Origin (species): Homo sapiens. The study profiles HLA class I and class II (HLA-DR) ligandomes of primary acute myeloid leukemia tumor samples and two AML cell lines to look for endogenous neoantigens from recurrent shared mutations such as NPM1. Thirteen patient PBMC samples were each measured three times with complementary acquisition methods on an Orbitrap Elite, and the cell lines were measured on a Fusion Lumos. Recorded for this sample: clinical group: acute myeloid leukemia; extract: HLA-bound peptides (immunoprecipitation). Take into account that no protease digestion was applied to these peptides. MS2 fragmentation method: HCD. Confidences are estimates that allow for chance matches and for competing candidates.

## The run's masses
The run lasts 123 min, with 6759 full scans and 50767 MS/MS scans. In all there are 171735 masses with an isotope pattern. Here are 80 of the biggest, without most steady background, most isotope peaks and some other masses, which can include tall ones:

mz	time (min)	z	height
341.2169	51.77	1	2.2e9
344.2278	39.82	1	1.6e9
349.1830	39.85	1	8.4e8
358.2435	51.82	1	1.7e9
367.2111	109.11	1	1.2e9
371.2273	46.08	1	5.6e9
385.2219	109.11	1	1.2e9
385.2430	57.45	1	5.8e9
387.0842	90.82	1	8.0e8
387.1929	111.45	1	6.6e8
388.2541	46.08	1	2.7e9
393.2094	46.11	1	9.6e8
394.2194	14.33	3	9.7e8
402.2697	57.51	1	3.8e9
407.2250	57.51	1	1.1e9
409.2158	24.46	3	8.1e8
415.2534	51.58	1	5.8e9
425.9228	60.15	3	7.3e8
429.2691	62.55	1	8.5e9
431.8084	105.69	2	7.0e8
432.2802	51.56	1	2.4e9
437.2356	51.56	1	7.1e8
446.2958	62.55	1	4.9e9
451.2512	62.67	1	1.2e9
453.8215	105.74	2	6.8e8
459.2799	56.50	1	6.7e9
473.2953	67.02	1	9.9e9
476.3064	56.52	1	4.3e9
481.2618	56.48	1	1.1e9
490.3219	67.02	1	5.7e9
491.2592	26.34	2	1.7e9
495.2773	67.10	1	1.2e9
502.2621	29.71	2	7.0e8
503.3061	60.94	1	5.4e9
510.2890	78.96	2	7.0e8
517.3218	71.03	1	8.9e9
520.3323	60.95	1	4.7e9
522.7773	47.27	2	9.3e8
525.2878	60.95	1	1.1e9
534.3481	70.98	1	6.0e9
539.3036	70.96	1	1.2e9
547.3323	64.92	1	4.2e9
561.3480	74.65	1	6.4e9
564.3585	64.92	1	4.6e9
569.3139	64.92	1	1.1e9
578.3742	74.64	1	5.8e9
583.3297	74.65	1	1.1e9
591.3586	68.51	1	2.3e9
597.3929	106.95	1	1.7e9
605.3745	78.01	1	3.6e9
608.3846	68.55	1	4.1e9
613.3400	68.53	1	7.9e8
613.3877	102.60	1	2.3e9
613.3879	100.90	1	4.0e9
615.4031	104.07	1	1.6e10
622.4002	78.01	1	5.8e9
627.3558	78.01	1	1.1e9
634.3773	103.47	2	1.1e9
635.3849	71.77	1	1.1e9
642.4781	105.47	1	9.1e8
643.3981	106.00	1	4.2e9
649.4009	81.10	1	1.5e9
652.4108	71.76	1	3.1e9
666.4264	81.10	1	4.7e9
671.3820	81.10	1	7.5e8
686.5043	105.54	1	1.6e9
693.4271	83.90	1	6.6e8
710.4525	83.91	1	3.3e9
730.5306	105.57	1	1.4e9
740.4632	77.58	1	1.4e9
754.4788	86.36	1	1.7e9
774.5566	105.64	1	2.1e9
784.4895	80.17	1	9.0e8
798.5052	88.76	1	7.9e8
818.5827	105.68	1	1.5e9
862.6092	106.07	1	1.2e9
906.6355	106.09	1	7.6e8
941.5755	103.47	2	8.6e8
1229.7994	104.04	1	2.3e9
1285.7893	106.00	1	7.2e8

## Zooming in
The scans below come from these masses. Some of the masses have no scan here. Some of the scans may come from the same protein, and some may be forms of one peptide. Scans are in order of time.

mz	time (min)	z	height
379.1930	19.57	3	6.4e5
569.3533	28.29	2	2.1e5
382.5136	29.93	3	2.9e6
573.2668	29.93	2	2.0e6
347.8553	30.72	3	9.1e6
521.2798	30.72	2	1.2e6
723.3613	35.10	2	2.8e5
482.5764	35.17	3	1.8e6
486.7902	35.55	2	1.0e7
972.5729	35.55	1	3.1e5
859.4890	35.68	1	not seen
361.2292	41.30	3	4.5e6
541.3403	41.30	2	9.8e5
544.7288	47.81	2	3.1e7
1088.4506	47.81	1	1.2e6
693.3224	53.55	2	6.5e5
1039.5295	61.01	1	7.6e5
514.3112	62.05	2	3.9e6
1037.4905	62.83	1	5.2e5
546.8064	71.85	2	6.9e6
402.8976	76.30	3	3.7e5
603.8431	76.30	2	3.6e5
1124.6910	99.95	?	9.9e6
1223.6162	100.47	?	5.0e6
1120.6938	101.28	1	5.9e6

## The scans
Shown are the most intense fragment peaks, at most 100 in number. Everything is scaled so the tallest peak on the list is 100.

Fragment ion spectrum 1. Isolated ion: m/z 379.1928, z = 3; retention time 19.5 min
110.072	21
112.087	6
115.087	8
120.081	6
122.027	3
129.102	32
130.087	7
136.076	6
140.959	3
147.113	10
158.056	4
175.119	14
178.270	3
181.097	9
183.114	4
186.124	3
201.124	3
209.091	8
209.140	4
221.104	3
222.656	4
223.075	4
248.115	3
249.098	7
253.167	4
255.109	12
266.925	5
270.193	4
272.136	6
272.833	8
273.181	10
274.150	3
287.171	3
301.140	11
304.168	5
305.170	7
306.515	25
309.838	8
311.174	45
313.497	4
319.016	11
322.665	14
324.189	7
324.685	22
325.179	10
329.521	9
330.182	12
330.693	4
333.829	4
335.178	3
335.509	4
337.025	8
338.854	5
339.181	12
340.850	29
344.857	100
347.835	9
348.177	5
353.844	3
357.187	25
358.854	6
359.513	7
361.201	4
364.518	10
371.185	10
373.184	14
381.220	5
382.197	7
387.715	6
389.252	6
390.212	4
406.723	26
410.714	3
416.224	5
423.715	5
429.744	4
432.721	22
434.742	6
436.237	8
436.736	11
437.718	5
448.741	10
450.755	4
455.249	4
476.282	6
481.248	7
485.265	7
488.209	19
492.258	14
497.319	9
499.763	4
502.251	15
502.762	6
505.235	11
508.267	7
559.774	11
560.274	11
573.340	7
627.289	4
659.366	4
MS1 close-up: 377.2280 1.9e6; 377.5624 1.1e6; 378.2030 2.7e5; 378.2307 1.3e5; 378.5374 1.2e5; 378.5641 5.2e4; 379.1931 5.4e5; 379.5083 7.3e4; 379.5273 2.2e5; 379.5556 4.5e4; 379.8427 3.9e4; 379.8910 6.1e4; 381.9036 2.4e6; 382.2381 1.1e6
Ion assignments: 112.087 imm. R-NH3 | 122.027 y1 | 223.075 y2 | 255.109 b2-NH3 | 272.136 b2 | 322.665 b5++ | 324.685 y5++ | 340.850 y8+++ | 373.184 b3 | 382.197 y6++ | 423.715 y7-H2O++ | 432.721 y7++ | 448.741 b7-NH3++ | 488.209 b4 | 492.258 y4 | 502.251 y8-NH3++ | 627.289 b5-NH3
Sequence: DRTDRIRTC
Match probability: 99%

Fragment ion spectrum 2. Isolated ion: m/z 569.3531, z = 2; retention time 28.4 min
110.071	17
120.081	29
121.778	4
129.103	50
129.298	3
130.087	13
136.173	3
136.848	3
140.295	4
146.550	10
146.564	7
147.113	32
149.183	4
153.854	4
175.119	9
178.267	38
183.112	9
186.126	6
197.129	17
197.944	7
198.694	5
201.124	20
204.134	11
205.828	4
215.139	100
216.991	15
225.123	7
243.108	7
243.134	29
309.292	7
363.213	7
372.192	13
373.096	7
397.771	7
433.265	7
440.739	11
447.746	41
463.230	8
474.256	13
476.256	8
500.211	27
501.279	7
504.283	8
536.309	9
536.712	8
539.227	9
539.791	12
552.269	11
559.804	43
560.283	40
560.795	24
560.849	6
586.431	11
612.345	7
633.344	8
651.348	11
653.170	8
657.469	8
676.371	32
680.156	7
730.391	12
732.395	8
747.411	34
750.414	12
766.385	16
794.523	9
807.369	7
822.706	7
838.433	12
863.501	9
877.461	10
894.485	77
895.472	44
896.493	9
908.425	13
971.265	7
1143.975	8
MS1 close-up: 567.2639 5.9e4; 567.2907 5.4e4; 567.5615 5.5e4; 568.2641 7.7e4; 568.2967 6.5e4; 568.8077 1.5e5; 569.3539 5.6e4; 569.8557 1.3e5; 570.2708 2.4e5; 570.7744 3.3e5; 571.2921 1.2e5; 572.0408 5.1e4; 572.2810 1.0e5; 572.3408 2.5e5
Ion assignments: 110.071 imm. H | 129.103 y1-H2O | 130.087 y1-NH3 | 147.113 y1 | 215.139 a2 | 225.123 b2-H2O | 243.134 b2 | 397.771 y7++ | 463.230 b4-H2O | 586.431 y5 | 633.344 b6-H2O | 651.348 b6 | 657.469 y6 | 750.414 b7 | 794.523 y7 | 863.501 b8
Sequence: EITHAVVIKK
Match probability: 99%

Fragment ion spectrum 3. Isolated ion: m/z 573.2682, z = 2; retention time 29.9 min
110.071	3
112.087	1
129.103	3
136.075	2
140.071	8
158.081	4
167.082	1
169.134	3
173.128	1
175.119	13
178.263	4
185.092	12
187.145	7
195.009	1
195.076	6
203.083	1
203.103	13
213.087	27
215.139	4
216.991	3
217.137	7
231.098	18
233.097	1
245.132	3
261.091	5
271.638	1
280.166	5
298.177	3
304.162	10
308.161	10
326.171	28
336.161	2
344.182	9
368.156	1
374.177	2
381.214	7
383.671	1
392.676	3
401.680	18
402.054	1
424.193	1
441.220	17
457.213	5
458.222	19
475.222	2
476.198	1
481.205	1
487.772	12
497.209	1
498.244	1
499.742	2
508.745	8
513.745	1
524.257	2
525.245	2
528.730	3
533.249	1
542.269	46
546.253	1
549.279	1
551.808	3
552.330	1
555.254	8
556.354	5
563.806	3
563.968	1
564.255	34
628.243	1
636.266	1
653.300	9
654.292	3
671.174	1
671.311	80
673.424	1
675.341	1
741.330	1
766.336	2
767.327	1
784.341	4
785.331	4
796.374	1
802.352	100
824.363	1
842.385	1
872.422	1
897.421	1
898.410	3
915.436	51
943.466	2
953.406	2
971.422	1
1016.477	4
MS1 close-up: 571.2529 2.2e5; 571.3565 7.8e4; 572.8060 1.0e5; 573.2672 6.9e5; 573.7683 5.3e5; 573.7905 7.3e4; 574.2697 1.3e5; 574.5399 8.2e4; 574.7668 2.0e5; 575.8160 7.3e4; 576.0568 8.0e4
Ion assignments: 110.071 imm. H | 112.087 imm. R-NH3 | 175.119 y1 | 187.145 internal TL-CO | 203.103 a2 | 213.087 b2-H2O | 215.139 internal TL | 217.137 internal LM-CO | 231.098 b2 | 233.097 internal ME-CO | 245.132 internal LM | 261.091 internal ME | 271.638 y4++ | 304.162 y2 | 326.171 b3-H2O | 336.161 y5++ | 344.182 b3 | 368.156 internal ETH | 374.177 internal LME | 392.676 y6-H2O++ | 401.680 y6++ | 424.193 y3-NH3 | 441.220 y3 | 457.213 b4-H2O | 458.222 y7++ | 475.222 b4 | 499.742 y8-H2O++ | 508.745 y8++ | 524.257 y4-H2O | 525.245 y4-NH3 | 542.269 y4 | 653.300 y5-H2O | 671.311 y5 | 784.341 y6-H2O | 785.331 y6-NH3 | 802.352 y6 | 824.363 b7-H2O | 897.421 y7-H2O | 898.410 y7-NH3 | 915.436 y7 | 953.406 b8-H2O | 971.422 b8 | 1016.477 y8
Sequence: ETLMETHER
Match probability: 99%

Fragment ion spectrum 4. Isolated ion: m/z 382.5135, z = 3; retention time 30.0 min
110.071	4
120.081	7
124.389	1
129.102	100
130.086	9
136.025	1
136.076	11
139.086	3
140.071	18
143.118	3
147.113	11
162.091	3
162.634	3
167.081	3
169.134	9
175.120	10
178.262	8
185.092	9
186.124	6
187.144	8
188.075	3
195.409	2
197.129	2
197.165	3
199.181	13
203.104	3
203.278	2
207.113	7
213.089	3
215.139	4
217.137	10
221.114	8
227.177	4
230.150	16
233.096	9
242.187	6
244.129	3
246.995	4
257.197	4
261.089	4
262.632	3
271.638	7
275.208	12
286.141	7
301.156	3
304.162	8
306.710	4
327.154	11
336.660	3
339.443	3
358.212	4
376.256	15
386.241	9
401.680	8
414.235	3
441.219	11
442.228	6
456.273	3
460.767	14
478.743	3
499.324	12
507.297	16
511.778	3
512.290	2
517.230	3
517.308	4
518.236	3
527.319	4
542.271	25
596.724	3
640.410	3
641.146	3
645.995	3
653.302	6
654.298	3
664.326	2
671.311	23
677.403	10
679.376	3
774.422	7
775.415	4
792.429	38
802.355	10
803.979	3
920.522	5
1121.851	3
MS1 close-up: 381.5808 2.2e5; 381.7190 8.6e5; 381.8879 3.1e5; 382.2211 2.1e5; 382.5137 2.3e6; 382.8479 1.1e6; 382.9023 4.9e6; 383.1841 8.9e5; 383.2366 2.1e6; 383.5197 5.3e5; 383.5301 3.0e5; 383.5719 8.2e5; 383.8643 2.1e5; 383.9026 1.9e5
The same neutral mass as scan 3, at another charge and at about the same time. The peaks in common include that scan's y1, y2, y3, y4, y4++, y5, y6 and y6++.
Ion assignments: 110.071 imm. H | 175.120 y1 | 203.104 a2 | 213.089 b2-H2O | 221.114 y3++ | 262.632 y4-H2O++ | 271.638 y4++ | 304.162 y2 | 327.154 y5-H2O++ | 401.680 y6++ | 441.219 y3 | 542.271 y4 | 653.302 y5-H2O | 671.311 y5 | 802.355 y6
Sequence: ETLMETHER
Match probability: 99%

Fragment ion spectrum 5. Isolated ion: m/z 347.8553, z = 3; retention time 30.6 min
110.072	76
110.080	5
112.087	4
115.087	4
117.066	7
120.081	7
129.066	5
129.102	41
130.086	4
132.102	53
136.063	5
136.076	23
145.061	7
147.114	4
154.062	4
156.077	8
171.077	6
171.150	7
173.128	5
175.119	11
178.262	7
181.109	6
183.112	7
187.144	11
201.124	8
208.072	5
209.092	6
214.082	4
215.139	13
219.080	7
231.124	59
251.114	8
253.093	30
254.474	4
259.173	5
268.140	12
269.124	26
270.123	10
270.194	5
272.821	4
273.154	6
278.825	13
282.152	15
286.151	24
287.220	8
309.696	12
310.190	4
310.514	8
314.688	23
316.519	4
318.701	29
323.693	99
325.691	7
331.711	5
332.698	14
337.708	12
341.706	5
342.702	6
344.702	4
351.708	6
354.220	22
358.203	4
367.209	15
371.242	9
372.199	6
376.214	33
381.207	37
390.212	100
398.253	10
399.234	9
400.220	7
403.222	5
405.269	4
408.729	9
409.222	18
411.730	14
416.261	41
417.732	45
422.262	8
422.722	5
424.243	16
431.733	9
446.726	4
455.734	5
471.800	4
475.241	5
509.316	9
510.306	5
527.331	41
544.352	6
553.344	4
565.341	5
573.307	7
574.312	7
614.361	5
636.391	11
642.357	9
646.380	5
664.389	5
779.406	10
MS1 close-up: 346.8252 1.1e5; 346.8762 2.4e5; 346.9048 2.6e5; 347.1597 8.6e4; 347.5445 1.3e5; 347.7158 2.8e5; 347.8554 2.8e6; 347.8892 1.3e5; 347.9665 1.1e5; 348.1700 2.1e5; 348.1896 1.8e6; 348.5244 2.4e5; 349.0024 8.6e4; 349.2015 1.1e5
Ion assignments: 110.072 imm. H | 112.087 imm. R-NH3 | 132.102 y1 | 268.140 b2-H2O | 269.124 b2-NH3 | 286.151 b2 | 323.693 b5-H2O++ | 332.698 b5++ | 371.242 a3 | 381.207 b6-H2O++ | 390.212 b6++ | 399.234 b3 | 446.726 b7-H2O++ | 455.734 b7++ | 509.316 b4-H2O | 510.306 b4-NH3 | 527.331 b4 | 636.391 a5 | 646.380 b5-H2O | 664.389 b5
Sequence: ERLKHDML
Match probability: 99%

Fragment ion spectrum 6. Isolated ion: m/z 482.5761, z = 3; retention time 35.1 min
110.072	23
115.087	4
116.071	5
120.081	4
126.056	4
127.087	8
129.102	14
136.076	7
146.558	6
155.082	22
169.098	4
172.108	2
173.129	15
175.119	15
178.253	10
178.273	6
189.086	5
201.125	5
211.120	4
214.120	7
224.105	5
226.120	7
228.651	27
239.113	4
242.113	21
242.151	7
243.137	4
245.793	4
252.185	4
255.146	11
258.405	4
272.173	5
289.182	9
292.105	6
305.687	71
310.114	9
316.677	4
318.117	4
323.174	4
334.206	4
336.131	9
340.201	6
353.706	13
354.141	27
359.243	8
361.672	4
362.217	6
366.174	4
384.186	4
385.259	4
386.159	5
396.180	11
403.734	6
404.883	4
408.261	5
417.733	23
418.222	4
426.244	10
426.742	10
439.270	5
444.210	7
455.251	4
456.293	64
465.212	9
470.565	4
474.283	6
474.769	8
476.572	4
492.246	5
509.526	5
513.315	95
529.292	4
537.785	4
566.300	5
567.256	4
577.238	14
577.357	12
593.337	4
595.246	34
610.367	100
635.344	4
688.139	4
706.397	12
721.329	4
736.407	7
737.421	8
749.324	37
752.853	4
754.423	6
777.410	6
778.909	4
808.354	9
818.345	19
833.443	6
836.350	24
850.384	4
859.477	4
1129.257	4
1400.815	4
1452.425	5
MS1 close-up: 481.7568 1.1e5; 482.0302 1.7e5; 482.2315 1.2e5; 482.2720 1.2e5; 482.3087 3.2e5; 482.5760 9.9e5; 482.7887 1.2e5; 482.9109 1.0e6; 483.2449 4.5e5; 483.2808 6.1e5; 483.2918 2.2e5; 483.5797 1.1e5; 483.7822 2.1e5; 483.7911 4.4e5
Ion assignments: 110.072 imm. H | 127.087 internal PG-CO | 155.082 internal PG | 169.098 internal PA | 175.119 y1 | 189.086 a2 | 211.120 internal TH-CO | 224.105 internal PGS-H2O | 226.120 internal GPA | 228.651 y4++ | 239.113 internal TH | 242.113 internal PGS | 305.687 y6++ | 323.174 internal PGPA | 336.131 b3-H2O | 340.201 y7-H2O++ | 354.141 b3 | 359.243 y3 | 417.733 y9-NH3++ | 426.244 y9++ | 426.742 y9++ isotope | 439.270 y4-NH3 | 456.293 y4 | 476.572 prec-H2O+++ | 513.315 y5 | 537.785 y12-H2O++ | 567.256 a6 | 577.238 b6-H2O | 593.337 y6-NH3 | 595.246 b6 | 610.367 y6 | 721.329 a8 | 736.407 y8-H2O | 749.324 b8 | 754.423 y8 | 808.354 a9 | 818.345 b9-H2O | 836.350 b9
Sequence: DTHPGSPGSPGPALR
Match probability: 99%

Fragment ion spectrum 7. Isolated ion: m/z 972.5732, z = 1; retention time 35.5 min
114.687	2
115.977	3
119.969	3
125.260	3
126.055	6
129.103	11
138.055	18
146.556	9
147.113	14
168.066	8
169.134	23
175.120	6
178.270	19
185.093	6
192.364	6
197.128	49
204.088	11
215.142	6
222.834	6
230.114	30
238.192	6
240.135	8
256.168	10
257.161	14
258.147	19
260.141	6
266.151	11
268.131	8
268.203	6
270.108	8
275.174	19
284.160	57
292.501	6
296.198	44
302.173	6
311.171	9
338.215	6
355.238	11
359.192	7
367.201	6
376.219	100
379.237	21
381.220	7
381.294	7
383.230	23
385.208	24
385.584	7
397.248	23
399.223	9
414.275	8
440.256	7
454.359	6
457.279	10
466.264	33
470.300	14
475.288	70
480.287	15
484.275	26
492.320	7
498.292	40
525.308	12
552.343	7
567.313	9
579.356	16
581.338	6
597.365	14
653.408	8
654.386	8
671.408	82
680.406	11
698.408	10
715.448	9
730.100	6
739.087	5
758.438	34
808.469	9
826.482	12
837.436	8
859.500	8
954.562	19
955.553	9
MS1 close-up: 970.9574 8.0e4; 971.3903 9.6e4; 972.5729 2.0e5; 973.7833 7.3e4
Ion assignments: 129.103 y1-H2O | 147.113 y1 | 169.134 internal PV-CO | 185.093 internal SP | 197.128 internal PV | 215.142 b2 | 230.114 internal TQ | 257.161 y2-H2O | 266.151 internal SPV-H2O | 275.174 y2 | 284.160 internal SPV | 296.198 internal PVV | 302.173 b3 | 376.219 y3 | 381.220 b4-H2O | 383.230 internal SPVV | 385.208 internal TSPV | 397.248 internal PVVT | 399.223 b4 | 457.279 y4-H2O | 470.300 a5 | 475.288 y4 | 480.287 b5-H2O | 498.292 b5 | 525.308 internal PVVTQ | 579.356 b6-H2O | 597.365 b6 | 653.408 y6-H2O | 654.386 y6-NH3 | 671.408 y6 | 680.406 b7-H2O | 698.408 b7 | 758.438 y7 | 808.469 b8-H2O | 826.482 b8 | 859.500 y8 | 954.562 prec-H2O | 955.553 prec-NH3
Sequence: ITSPVVTQK
Match probability: 99%

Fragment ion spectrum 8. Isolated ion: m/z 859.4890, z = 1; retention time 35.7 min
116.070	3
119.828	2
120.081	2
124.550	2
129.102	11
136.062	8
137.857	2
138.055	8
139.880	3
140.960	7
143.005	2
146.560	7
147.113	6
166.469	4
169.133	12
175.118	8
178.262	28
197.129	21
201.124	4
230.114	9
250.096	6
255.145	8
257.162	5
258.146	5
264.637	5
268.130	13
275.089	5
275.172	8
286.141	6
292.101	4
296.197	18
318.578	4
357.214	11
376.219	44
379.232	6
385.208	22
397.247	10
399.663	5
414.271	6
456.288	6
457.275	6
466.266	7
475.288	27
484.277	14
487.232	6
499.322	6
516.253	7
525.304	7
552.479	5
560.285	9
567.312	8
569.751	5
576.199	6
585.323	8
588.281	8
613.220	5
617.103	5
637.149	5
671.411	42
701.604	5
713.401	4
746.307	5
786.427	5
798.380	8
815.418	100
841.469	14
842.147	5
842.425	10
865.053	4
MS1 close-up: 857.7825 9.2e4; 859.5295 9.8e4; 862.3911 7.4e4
Against scan 7, this peptide measures about 113.08 Da lighter. Recurring here: that scan's y1, y2, y3, y4 and y6. Moved by the same mass: that scan's b4 to 286.141 (b3 here), b5 to 385.208 (b4 here), b6 to 484.277 (b5 here), b7 to 585.323 (b6 here).
Ion assignments: 129.102 y1-H2O | 147.113 y1 | 257.162 y2-H2O | 258.146 a3 | 275.172 y2 | 286.141 b3 | 296.197 internal PVV | 357.214 a4 | 376.219 y3 | 385.208 b4 | 397.247 internal PVVT | 457.275 y4-H2O | 466.266 b5-H2O | 475.288 y4 | 484.277 b5 | 525.304 internal PVVTQ | 567.312 b6-H2O | 585.323 b6 | 671.411 y6 | 841.469 prec-H2O
Sequence: TSPVVTQK
Match probability: 99%

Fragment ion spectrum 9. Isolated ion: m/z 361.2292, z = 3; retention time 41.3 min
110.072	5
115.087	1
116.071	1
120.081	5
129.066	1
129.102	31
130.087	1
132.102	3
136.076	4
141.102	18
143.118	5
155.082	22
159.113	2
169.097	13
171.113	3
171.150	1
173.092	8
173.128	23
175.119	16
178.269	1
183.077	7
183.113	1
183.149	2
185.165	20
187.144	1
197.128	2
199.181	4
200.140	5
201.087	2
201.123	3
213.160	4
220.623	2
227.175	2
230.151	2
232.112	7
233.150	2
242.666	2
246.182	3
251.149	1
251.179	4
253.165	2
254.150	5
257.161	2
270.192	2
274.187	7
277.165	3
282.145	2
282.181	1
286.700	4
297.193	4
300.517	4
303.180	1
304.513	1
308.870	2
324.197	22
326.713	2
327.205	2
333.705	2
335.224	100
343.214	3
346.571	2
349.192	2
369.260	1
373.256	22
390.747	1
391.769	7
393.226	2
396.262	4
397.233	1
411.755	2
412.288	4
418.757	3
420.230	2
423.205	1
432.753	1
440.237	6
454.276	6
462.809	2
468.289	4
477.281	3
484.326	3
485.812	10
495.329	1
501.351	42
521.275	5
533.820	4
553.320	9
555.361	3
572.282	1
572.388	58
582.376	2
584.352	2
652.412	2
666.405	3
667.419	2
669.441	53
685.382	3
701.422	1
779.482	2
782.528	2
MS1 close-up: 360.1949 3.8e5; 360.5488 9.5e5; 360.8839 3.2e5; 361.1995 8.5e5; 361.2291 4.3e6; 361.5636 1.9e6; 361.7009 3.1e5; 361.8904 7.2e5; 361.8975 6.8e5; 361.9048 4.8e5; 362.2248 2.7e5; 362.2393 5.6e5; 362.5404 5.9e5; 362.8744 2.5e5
Ion assignments: 141.102 internal PA-CO | 143.118 internal AV-CO | 169.097 internal PA | 171.113 internal AV | 173.092 a2 | 175.119 y1 | 183.077 b2-H2O | 185.165 internal VI-CO | 200.140 internal AK | 201.087 b2 | 213.160 internal VI | 242.666 y4-NH3++ | 251.179 y4++ | 257.161 y2-NH3 | 274.187 y2 | 282.145 b3-H2O | 282.181 internal IPA | 286.700 y5++ | 297.193 internal PAK | 326.713 y6-NH3++ | 335.224 y6++ | 373.256 y3 | 391.769 y7++ | 396.262 internal PAKV | 454.276 b9++ | 484.326 y4-NH3 | 495.329 internal PAKVV | 501.351 y4 | 555.361 y5-NH3 | 572.388 y5 | 652.412 y6-NH3 | 669.441 y6 | 782.528 y7
Sequence: EAVIPAKVVR
Match probability: 99%

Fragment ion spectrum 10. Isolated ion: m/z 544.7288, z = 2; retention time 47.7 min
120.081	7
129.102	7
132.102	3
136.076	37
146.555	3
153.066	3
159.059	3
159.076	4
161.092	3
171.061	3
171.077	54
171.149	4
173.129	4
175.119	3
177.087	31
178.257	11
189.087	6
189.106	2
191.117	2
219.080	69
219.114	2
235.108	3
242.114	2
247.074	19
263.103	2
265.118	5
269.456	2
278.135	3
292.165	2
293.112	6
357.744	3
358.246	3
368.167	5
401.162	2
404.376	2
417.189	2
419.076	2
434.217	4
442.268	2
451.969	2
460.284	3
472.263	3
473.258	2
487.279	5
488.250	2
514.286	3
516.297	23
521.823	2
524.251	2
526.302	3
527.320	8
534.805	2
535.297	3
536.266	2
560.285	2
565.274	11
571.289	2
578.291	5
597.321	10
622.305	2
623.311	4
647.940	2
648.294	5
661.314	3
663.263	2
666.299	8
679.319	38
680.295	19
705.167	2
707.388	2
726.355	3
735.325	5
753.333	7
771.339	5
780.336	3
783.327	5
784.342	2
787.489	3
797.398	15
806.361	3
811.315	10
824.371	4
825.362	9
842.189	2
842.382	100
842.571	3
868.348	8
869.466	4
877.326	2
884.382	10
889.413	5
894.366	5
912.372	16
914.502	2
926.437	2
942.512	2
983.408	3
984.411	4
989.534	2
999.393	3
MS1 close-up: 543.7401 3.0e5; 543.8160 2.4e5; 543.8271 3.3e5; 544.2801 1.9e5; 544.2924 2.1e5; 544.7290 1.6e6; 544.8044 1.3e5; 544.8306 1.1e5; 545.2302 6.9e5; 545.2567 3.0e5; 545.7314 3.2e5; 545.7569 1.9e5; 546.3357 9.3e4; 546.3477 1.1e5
Ion assignments: 136.076 imm. Y | 159.076 y2-H2O | 161.092 internal TS-CO | 171.077 internal TS-H2O | 177.087 y2 | 189.087 internal TS | 219.080 a2 | 247.074 b2 | 278.135 y3 | 434.217 internal YNR | 565.274 y5 | 661.314 y6-H2O | 663.263 b5-NH3 | 679.319 y6 | 783.327 a6 | 811.315 b6 | 824.371 y7-H2O | 825.362 y7-NH3 | 842.382 y7 | 894.366 b7-H2O | 912.372 b7 | 999.393 b8
Sequence: DMYNRMTSA
Match probability: 99%

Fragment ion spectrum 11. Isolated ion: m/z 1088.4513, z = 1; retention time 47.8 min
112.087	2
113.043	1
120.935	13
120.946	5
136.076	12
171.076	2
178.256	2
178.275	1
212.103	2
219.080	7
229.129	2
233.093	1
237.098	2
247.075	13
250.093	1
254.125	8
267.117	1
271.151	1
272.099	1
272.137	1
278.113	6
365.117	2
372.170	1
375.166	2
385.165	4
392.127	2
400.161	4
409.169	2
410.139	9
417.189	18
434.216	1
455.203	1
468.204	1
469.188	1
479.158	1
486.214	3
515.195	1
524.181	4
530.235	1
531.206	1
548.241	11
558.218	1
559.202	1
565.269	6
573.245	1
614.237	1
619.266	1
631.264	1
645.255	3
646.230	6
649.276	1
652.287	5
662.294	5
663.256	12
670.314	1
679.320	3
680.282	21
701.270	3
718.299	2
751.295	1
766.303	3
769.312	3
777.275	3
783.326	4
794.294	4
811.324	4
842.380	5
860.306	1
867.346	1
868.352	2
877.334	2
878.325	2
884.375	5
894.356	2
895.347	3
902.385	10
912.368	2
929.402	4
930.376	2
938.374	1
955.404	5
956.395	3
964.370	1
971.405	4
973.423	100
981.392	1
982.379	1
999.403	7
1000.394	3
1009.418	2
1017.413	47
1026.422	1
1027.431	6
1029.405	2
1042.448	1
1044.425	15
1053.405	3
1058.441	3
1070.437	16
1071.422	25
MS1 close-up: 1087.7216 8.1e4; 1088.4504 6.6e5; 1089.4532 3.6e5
Same neutral mass as scan 10, in a different charge state and at about the same time. Shared peaks include scan 10's b2, b6, b7, b8, y5, y6 and y7.
Ion assignments: 112.087 imm. R-NH3 | 136.076 imm. Y | 219.080 a2 | 233.093 internal MT | 247.075 b2 | 271.151 internal NR | 278.113 internal YN | 409.169 y4 | 410.139 b3 | 434.216 internal YNR | 524.181 b4 | 565.269 y5 | 652.287 a5 | 662.294 y6-NH3 | 663.256 b5-NH3 | 679.320 y6 | 680.282 b5 | 783.326 a6 | 794.294 b6-NH3 | 811.324 b6 | 842.380 y7 | 884.375 a7 | 894.356 b7-H2O | 895.347 b7-NH3 | 912.368 b7 | 955.404 y8-H2O | 956.395 y8-NH3 | 971.405 a8 | 973.423 y8 | 981.392 b8-H2O | 982.379 b8-NH3 | 999.403 b8 | 1070.437 prec-H2O | 1071.422 prec-NH3
Sequence: DMYNRMTSA
Match probability: 99%

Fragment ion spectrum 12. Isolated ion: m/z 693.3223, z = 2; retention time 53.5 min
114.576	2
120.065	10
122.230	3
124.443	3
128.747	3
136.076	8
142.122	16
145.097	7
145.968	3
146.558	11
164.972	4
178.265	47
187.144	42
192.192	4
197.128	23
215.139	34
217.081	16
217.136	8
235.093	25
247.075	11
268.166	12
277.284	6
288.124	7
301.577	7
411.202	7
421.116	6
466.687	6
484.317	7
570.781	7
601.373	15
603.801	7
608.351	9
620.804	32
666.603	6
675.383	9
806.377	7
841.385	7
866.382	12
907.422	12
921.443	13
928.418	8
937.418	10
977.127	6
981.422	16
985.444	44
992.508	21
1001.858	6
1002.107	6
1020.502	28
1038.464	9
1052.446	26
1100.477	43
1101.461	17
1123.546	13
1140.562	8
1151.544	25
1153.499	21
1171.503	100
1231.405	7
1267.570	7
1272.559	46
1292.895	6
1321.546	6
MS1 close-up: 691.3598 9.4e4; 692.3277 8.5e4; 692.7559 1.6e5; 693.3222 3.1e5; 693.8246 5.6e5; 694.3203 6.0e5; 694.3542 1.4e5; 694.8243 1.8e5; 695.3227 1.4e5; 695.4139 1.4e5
Ion assignments: 120.065 y1 | 136.076 imm. Y | 187.144 a2 | 197.128 b2-H2O | 215.139 b2 | 217.081 y2-H2O | 235.093 y2 | 247.075 internal MD | 268.166 b3-H2O | 841.385 y7 | 921.443 b9 | 928.418 y8 | 985.444 y9 | 1020.502 b10 | 1100.477 y10 | 1151.544 b11 | 1153.499 y11-H2O | 1171.503 y11 | 1272.559 y12
Sequence: ITADGSRYGVMDT
Match probability: 99%

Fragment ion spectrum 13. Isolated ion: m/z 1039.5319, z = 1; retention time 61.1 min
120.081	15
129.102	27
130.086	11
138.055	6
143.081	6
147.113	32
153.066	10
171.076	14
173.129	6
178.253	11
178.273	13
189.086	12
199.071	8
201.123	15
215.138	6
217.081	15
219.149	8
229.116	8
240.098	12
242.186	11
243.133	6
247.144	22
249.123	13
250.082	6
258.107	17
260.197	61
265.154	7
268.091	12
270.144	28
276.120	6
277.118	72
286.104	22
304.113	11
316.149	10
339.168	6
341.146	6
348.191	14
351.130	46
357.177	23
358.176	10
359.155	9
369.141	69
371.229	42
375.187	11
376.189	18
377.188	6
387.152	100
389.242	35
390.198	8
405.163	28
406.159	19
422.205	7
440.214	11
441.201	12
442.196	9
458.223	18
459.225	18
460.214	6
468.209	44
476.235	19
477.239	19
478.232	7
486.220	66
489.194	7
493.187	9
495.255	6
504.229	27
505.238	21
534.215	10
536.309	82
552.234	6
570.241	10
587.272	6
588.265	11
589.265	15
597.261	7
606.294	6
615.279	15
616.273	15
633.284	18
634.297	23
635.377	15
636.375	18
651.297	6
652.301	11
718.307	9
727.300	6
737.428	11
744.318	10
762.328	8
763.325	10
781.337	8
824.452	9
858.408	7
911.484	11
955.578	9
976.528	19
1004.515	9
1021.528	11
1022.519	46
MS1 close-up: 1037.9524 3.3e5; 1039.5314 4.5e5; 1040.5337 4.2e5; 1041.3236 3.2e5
Ion assignments: 120.081 imm. F | 129.102 y1-H2O | 147.113 y1 | 189.086 a2 | 217.081 b2 | 242.186 y2-H2O | 260.197 y2 | 276.120 a3 | 304.113 b3 | 348.191 internal TVF | 358.176 internal VFE-H2O | 371.229 y3-H2O | 375.187 internal SSTV | 376.189 internal VFE | 387.152 b4-H2O | 389.242 y3 | 405.163 b4 | 476.235 a5 | 486.220 b5-H2O | 504.229 b5 | 536.309 y4 | 633.284 b6-H2O | 635.377 y5 | 651.297 b6 | 762.328 b7-H2O | 1021.528 prec-H2O | 1022.519 prec-NH3
Sequence: ESSTVFELK
Match probability: 99%

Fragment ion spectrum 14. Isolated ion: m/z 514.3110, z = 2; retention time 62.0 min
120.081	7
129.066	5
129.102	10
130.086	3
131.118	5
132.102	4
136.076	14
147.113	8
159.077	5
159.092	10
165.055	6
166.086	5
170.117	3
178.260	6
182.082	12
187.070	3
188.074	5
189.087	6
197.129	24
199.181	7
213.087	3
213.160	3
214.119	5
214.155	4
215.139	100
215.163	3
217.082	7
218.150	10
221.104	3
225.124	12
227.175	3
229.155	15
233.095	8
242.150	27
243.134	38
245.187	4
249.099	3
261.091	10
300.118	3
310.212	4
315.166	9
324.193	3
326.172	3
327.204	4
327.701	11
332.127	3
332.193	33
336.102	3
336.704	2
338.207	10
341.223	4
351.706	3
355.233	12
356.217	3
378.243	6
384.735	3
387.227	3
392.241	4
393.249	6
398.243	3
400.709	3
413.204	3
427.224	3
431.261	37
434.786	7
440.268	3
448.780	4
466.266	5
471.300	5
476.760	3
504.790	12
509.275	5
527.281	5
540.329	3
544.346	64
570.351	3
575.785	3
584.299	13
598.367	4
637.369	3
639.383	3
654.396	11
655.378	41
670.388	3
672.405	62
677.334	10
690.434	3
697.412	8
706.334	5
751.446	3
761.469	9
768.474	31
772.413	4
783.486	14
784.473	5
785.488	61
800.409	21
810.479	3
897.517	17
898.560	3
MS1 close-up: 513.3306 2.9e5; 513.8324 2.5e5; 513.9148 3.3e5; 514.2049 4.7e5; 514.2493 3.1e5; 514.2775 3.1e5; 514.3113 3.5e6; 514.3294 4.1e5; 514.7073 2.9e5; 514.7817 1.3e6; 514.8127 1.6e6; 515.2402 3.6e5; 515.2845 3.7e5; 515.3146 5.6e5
Ion assignments: 129.102 y1-H2O | 130.086 y1-NH3 | 147.113 y1 | 199.181 internal II-CO | 213.160 internal LV | 214.119 internal VN | 214.155 internal IQ-CO | 215.139 a2 | 218.150 y2 | 225.124 b2-H2O | 227.175 internal II | 242.150 internal IQ | 243.134 b2 | 315.166 y3-NH3 | 327.204 internal LVN | 332.193 y3 | 336.704 y6++ | 338.207 b3-H2O | 355.233 internal IIQ | 356.217 b3 | 384.735 y7-NH3++ | 393.249 y7++ | 398.243 internal LVNA | 431.261 y4 | 466.266 b4-H2O | 544.346 y5 | 655.378 y6-NH3 | 672.405 y6 | 785.488 y7 | 810.479 b7
Sequence: EIIQLVNAK
Match probability: 99%

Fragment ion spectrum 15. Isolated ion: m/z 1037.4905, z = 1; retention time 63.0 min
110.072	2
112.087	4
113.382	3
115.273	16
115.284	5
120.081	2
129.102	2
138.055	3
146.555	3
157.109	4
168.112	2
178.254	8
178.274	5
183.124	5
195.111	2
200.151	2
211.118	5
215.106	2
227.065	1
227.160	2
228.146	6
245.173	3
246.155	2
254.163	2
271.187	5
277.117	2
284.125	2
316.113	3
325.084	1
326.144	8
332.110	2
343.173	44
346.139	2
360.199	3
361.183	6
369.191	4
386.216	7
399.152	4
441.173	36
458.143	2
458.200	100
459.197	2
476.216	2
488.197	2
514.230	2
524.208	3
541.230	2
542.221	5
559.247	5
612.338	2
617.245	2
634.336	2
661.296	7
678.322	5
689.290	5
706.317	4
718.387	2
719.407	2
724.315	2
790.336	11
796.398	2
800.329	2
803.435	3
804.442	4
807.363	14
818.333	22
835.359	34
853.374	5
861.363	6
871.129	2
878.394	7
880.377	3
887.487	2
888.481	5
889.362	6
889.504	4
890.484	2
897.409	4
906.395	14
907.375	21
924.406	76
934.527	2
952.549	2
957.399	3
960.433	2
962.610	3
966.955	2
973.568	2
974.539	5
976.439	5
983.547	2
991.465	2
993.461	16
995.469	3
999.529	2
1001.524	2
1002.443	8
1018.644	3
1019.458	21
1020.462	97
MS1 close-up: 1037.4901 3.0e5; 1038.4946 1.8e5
Ion assignments: 112.087 imm. R-NH3 | 120.081 imm. F | 200.151 a2 | 228.146 b2 | 277.117 internal FE | 332.110 internal DDT | 343.173 b3 | 441.173 b4-NH3 | 458.200 b4 | 542.221 b5-NH3 | 559.247 b5 | 678.322 a6 | 689.290 b6-NH3 | 706.317 b6 | 807.363 a7 | 818.333 b7-NH3 | 835.359 b7 | 889.362 b8-NH3 | 906.395 b8 | 1020.462 prec-NH3
Sequence: RADDTFEAL
Match probability: 99%

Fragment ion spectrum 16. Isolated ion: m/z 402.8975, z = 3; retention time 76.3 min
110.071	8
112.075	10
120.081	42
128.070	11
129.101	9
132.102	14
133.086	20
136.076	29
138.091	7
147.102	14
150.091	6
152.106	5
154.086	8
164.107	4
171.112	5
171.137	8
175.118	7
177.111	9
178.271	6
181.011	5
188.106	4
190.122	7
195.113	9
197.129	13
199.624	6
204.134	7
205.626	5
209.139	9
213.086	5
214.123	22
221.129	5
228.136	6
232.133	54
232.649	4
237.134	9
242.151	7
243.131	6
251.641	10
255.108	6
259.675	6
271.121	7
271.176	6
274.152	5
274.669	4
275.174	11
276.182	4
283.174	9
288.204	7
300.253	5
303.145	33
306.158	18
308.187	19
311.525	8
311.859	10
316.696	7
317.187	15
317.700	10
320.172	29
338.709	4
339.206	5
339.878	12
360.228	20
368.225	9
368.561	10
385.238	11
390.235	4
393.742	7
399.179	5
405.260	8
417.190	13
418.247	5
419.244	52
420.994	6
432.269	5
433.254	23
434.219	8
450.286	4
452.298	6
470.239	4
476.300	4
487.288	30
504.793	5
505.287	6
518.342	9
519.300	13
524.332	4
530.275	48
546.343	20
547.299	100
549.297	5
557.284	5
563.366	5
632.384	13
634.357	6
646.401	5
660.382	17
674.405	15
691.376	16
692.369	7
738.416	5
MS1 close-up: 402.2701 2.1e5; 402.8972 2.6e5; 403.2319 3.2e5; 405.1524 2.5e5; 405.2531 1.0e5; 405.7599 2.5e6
Ion assignments: 132.102 y1 | 136.076 imm. Y | 271.176 y2-NH3 | 274.152 b4++ | 288.204 y2 | 303.145 b2-NH3 | 320.172 b2 | 405.260 a3 | 419.244 y3 | 433.254 b3 | 519.300 a4 | 530.275 b4-NH3 | 547.299 b4 | 632.384 a5 | 660.382 b5
Sequence: YRINLQMRL
Match probability: 99%

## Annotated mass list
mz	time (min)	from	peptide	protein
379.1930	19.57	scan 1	DRTDRIRTC	EIF3CL (or a close relative)
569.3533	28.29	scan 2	EITHAVVIKK	EIF3CL (or a close relative)
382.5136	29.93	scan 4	ETLMETHER	HMGCR
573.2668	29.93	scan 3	ETLMETHER	HMGCR
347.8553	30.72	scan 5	ERLKHDML	RINT1
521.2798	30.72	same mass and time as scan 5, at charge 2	ERLKHDML	RINT1
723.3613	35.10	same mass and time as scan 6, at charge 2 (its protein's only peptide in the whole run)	DTHPGSPGSPGPALR	ZNF444 (rests on one peptide)
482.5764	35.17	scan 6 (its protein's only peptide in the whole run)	DTHPGSPGSPGPALR	ZNF444 (rests on one peptide)
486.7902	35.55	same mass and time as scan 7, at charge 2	ITSPVVTQK	HMGCR
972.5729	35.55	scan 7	ITSPVVTQK	HMGCR
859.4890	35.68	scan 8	TSPVVTQK	HMGCR
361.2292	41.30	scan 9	EAVIPAKVVR	HMGCR
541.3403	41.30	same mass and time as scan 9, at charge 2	EAVIPAKVVR	HMGCR
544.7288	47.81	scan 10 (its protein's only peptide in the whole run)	DMYNRMTSA	TIMM10 (rests on one peptide)
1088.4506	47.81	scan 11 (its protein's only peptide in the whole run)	DMYNRMTSA	TIMM10 (rests on one peptide)
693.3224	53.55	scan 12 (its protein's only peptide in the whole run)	ITADGSRYGVMDT	DHRS7B (rests on one peptide)
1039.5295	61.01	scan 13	ESSTVFELK	ELOB
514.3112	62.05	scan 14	EIIQLVNAK	HMGCR
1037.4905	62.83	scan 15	RADDTFEAL	ELOB
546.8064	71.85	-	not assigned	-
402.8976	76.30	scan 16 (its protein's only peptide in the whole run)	YRINLQMRL	INO80B (rests on one peptide)
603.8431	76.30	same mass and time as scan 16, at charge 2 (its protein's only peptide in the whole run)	YRINLQMRL	INO80B (rests on one peptide)
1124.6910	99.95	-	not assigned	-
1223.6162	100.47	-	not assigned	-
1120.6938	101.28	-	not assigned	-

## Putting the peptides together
- Scans 1 and 2: 2 peptides of Eukaryotic translation initiation factor 3 subunit C-like protein (EIF3CL, B5ME19). These scans cover residues 324-333 and 560-568 of its 914 residues. Each could also come from a close relative.
- Scans 3, 4, 7, 8, 9 and 14: 5 peptides of 3-hydroxy-3-methylglutaryl-coenzyme A reductase (HMGCR, P04035). These scans cover residues 354-362, 466-474, 482-490 and 709-718 of its 888 residues.
- Scans 13 and 15: 2 peptides of Elongin-B (ELOB, Q15370). These scans cover residues 20-28 and 80-88 of its 118 residues.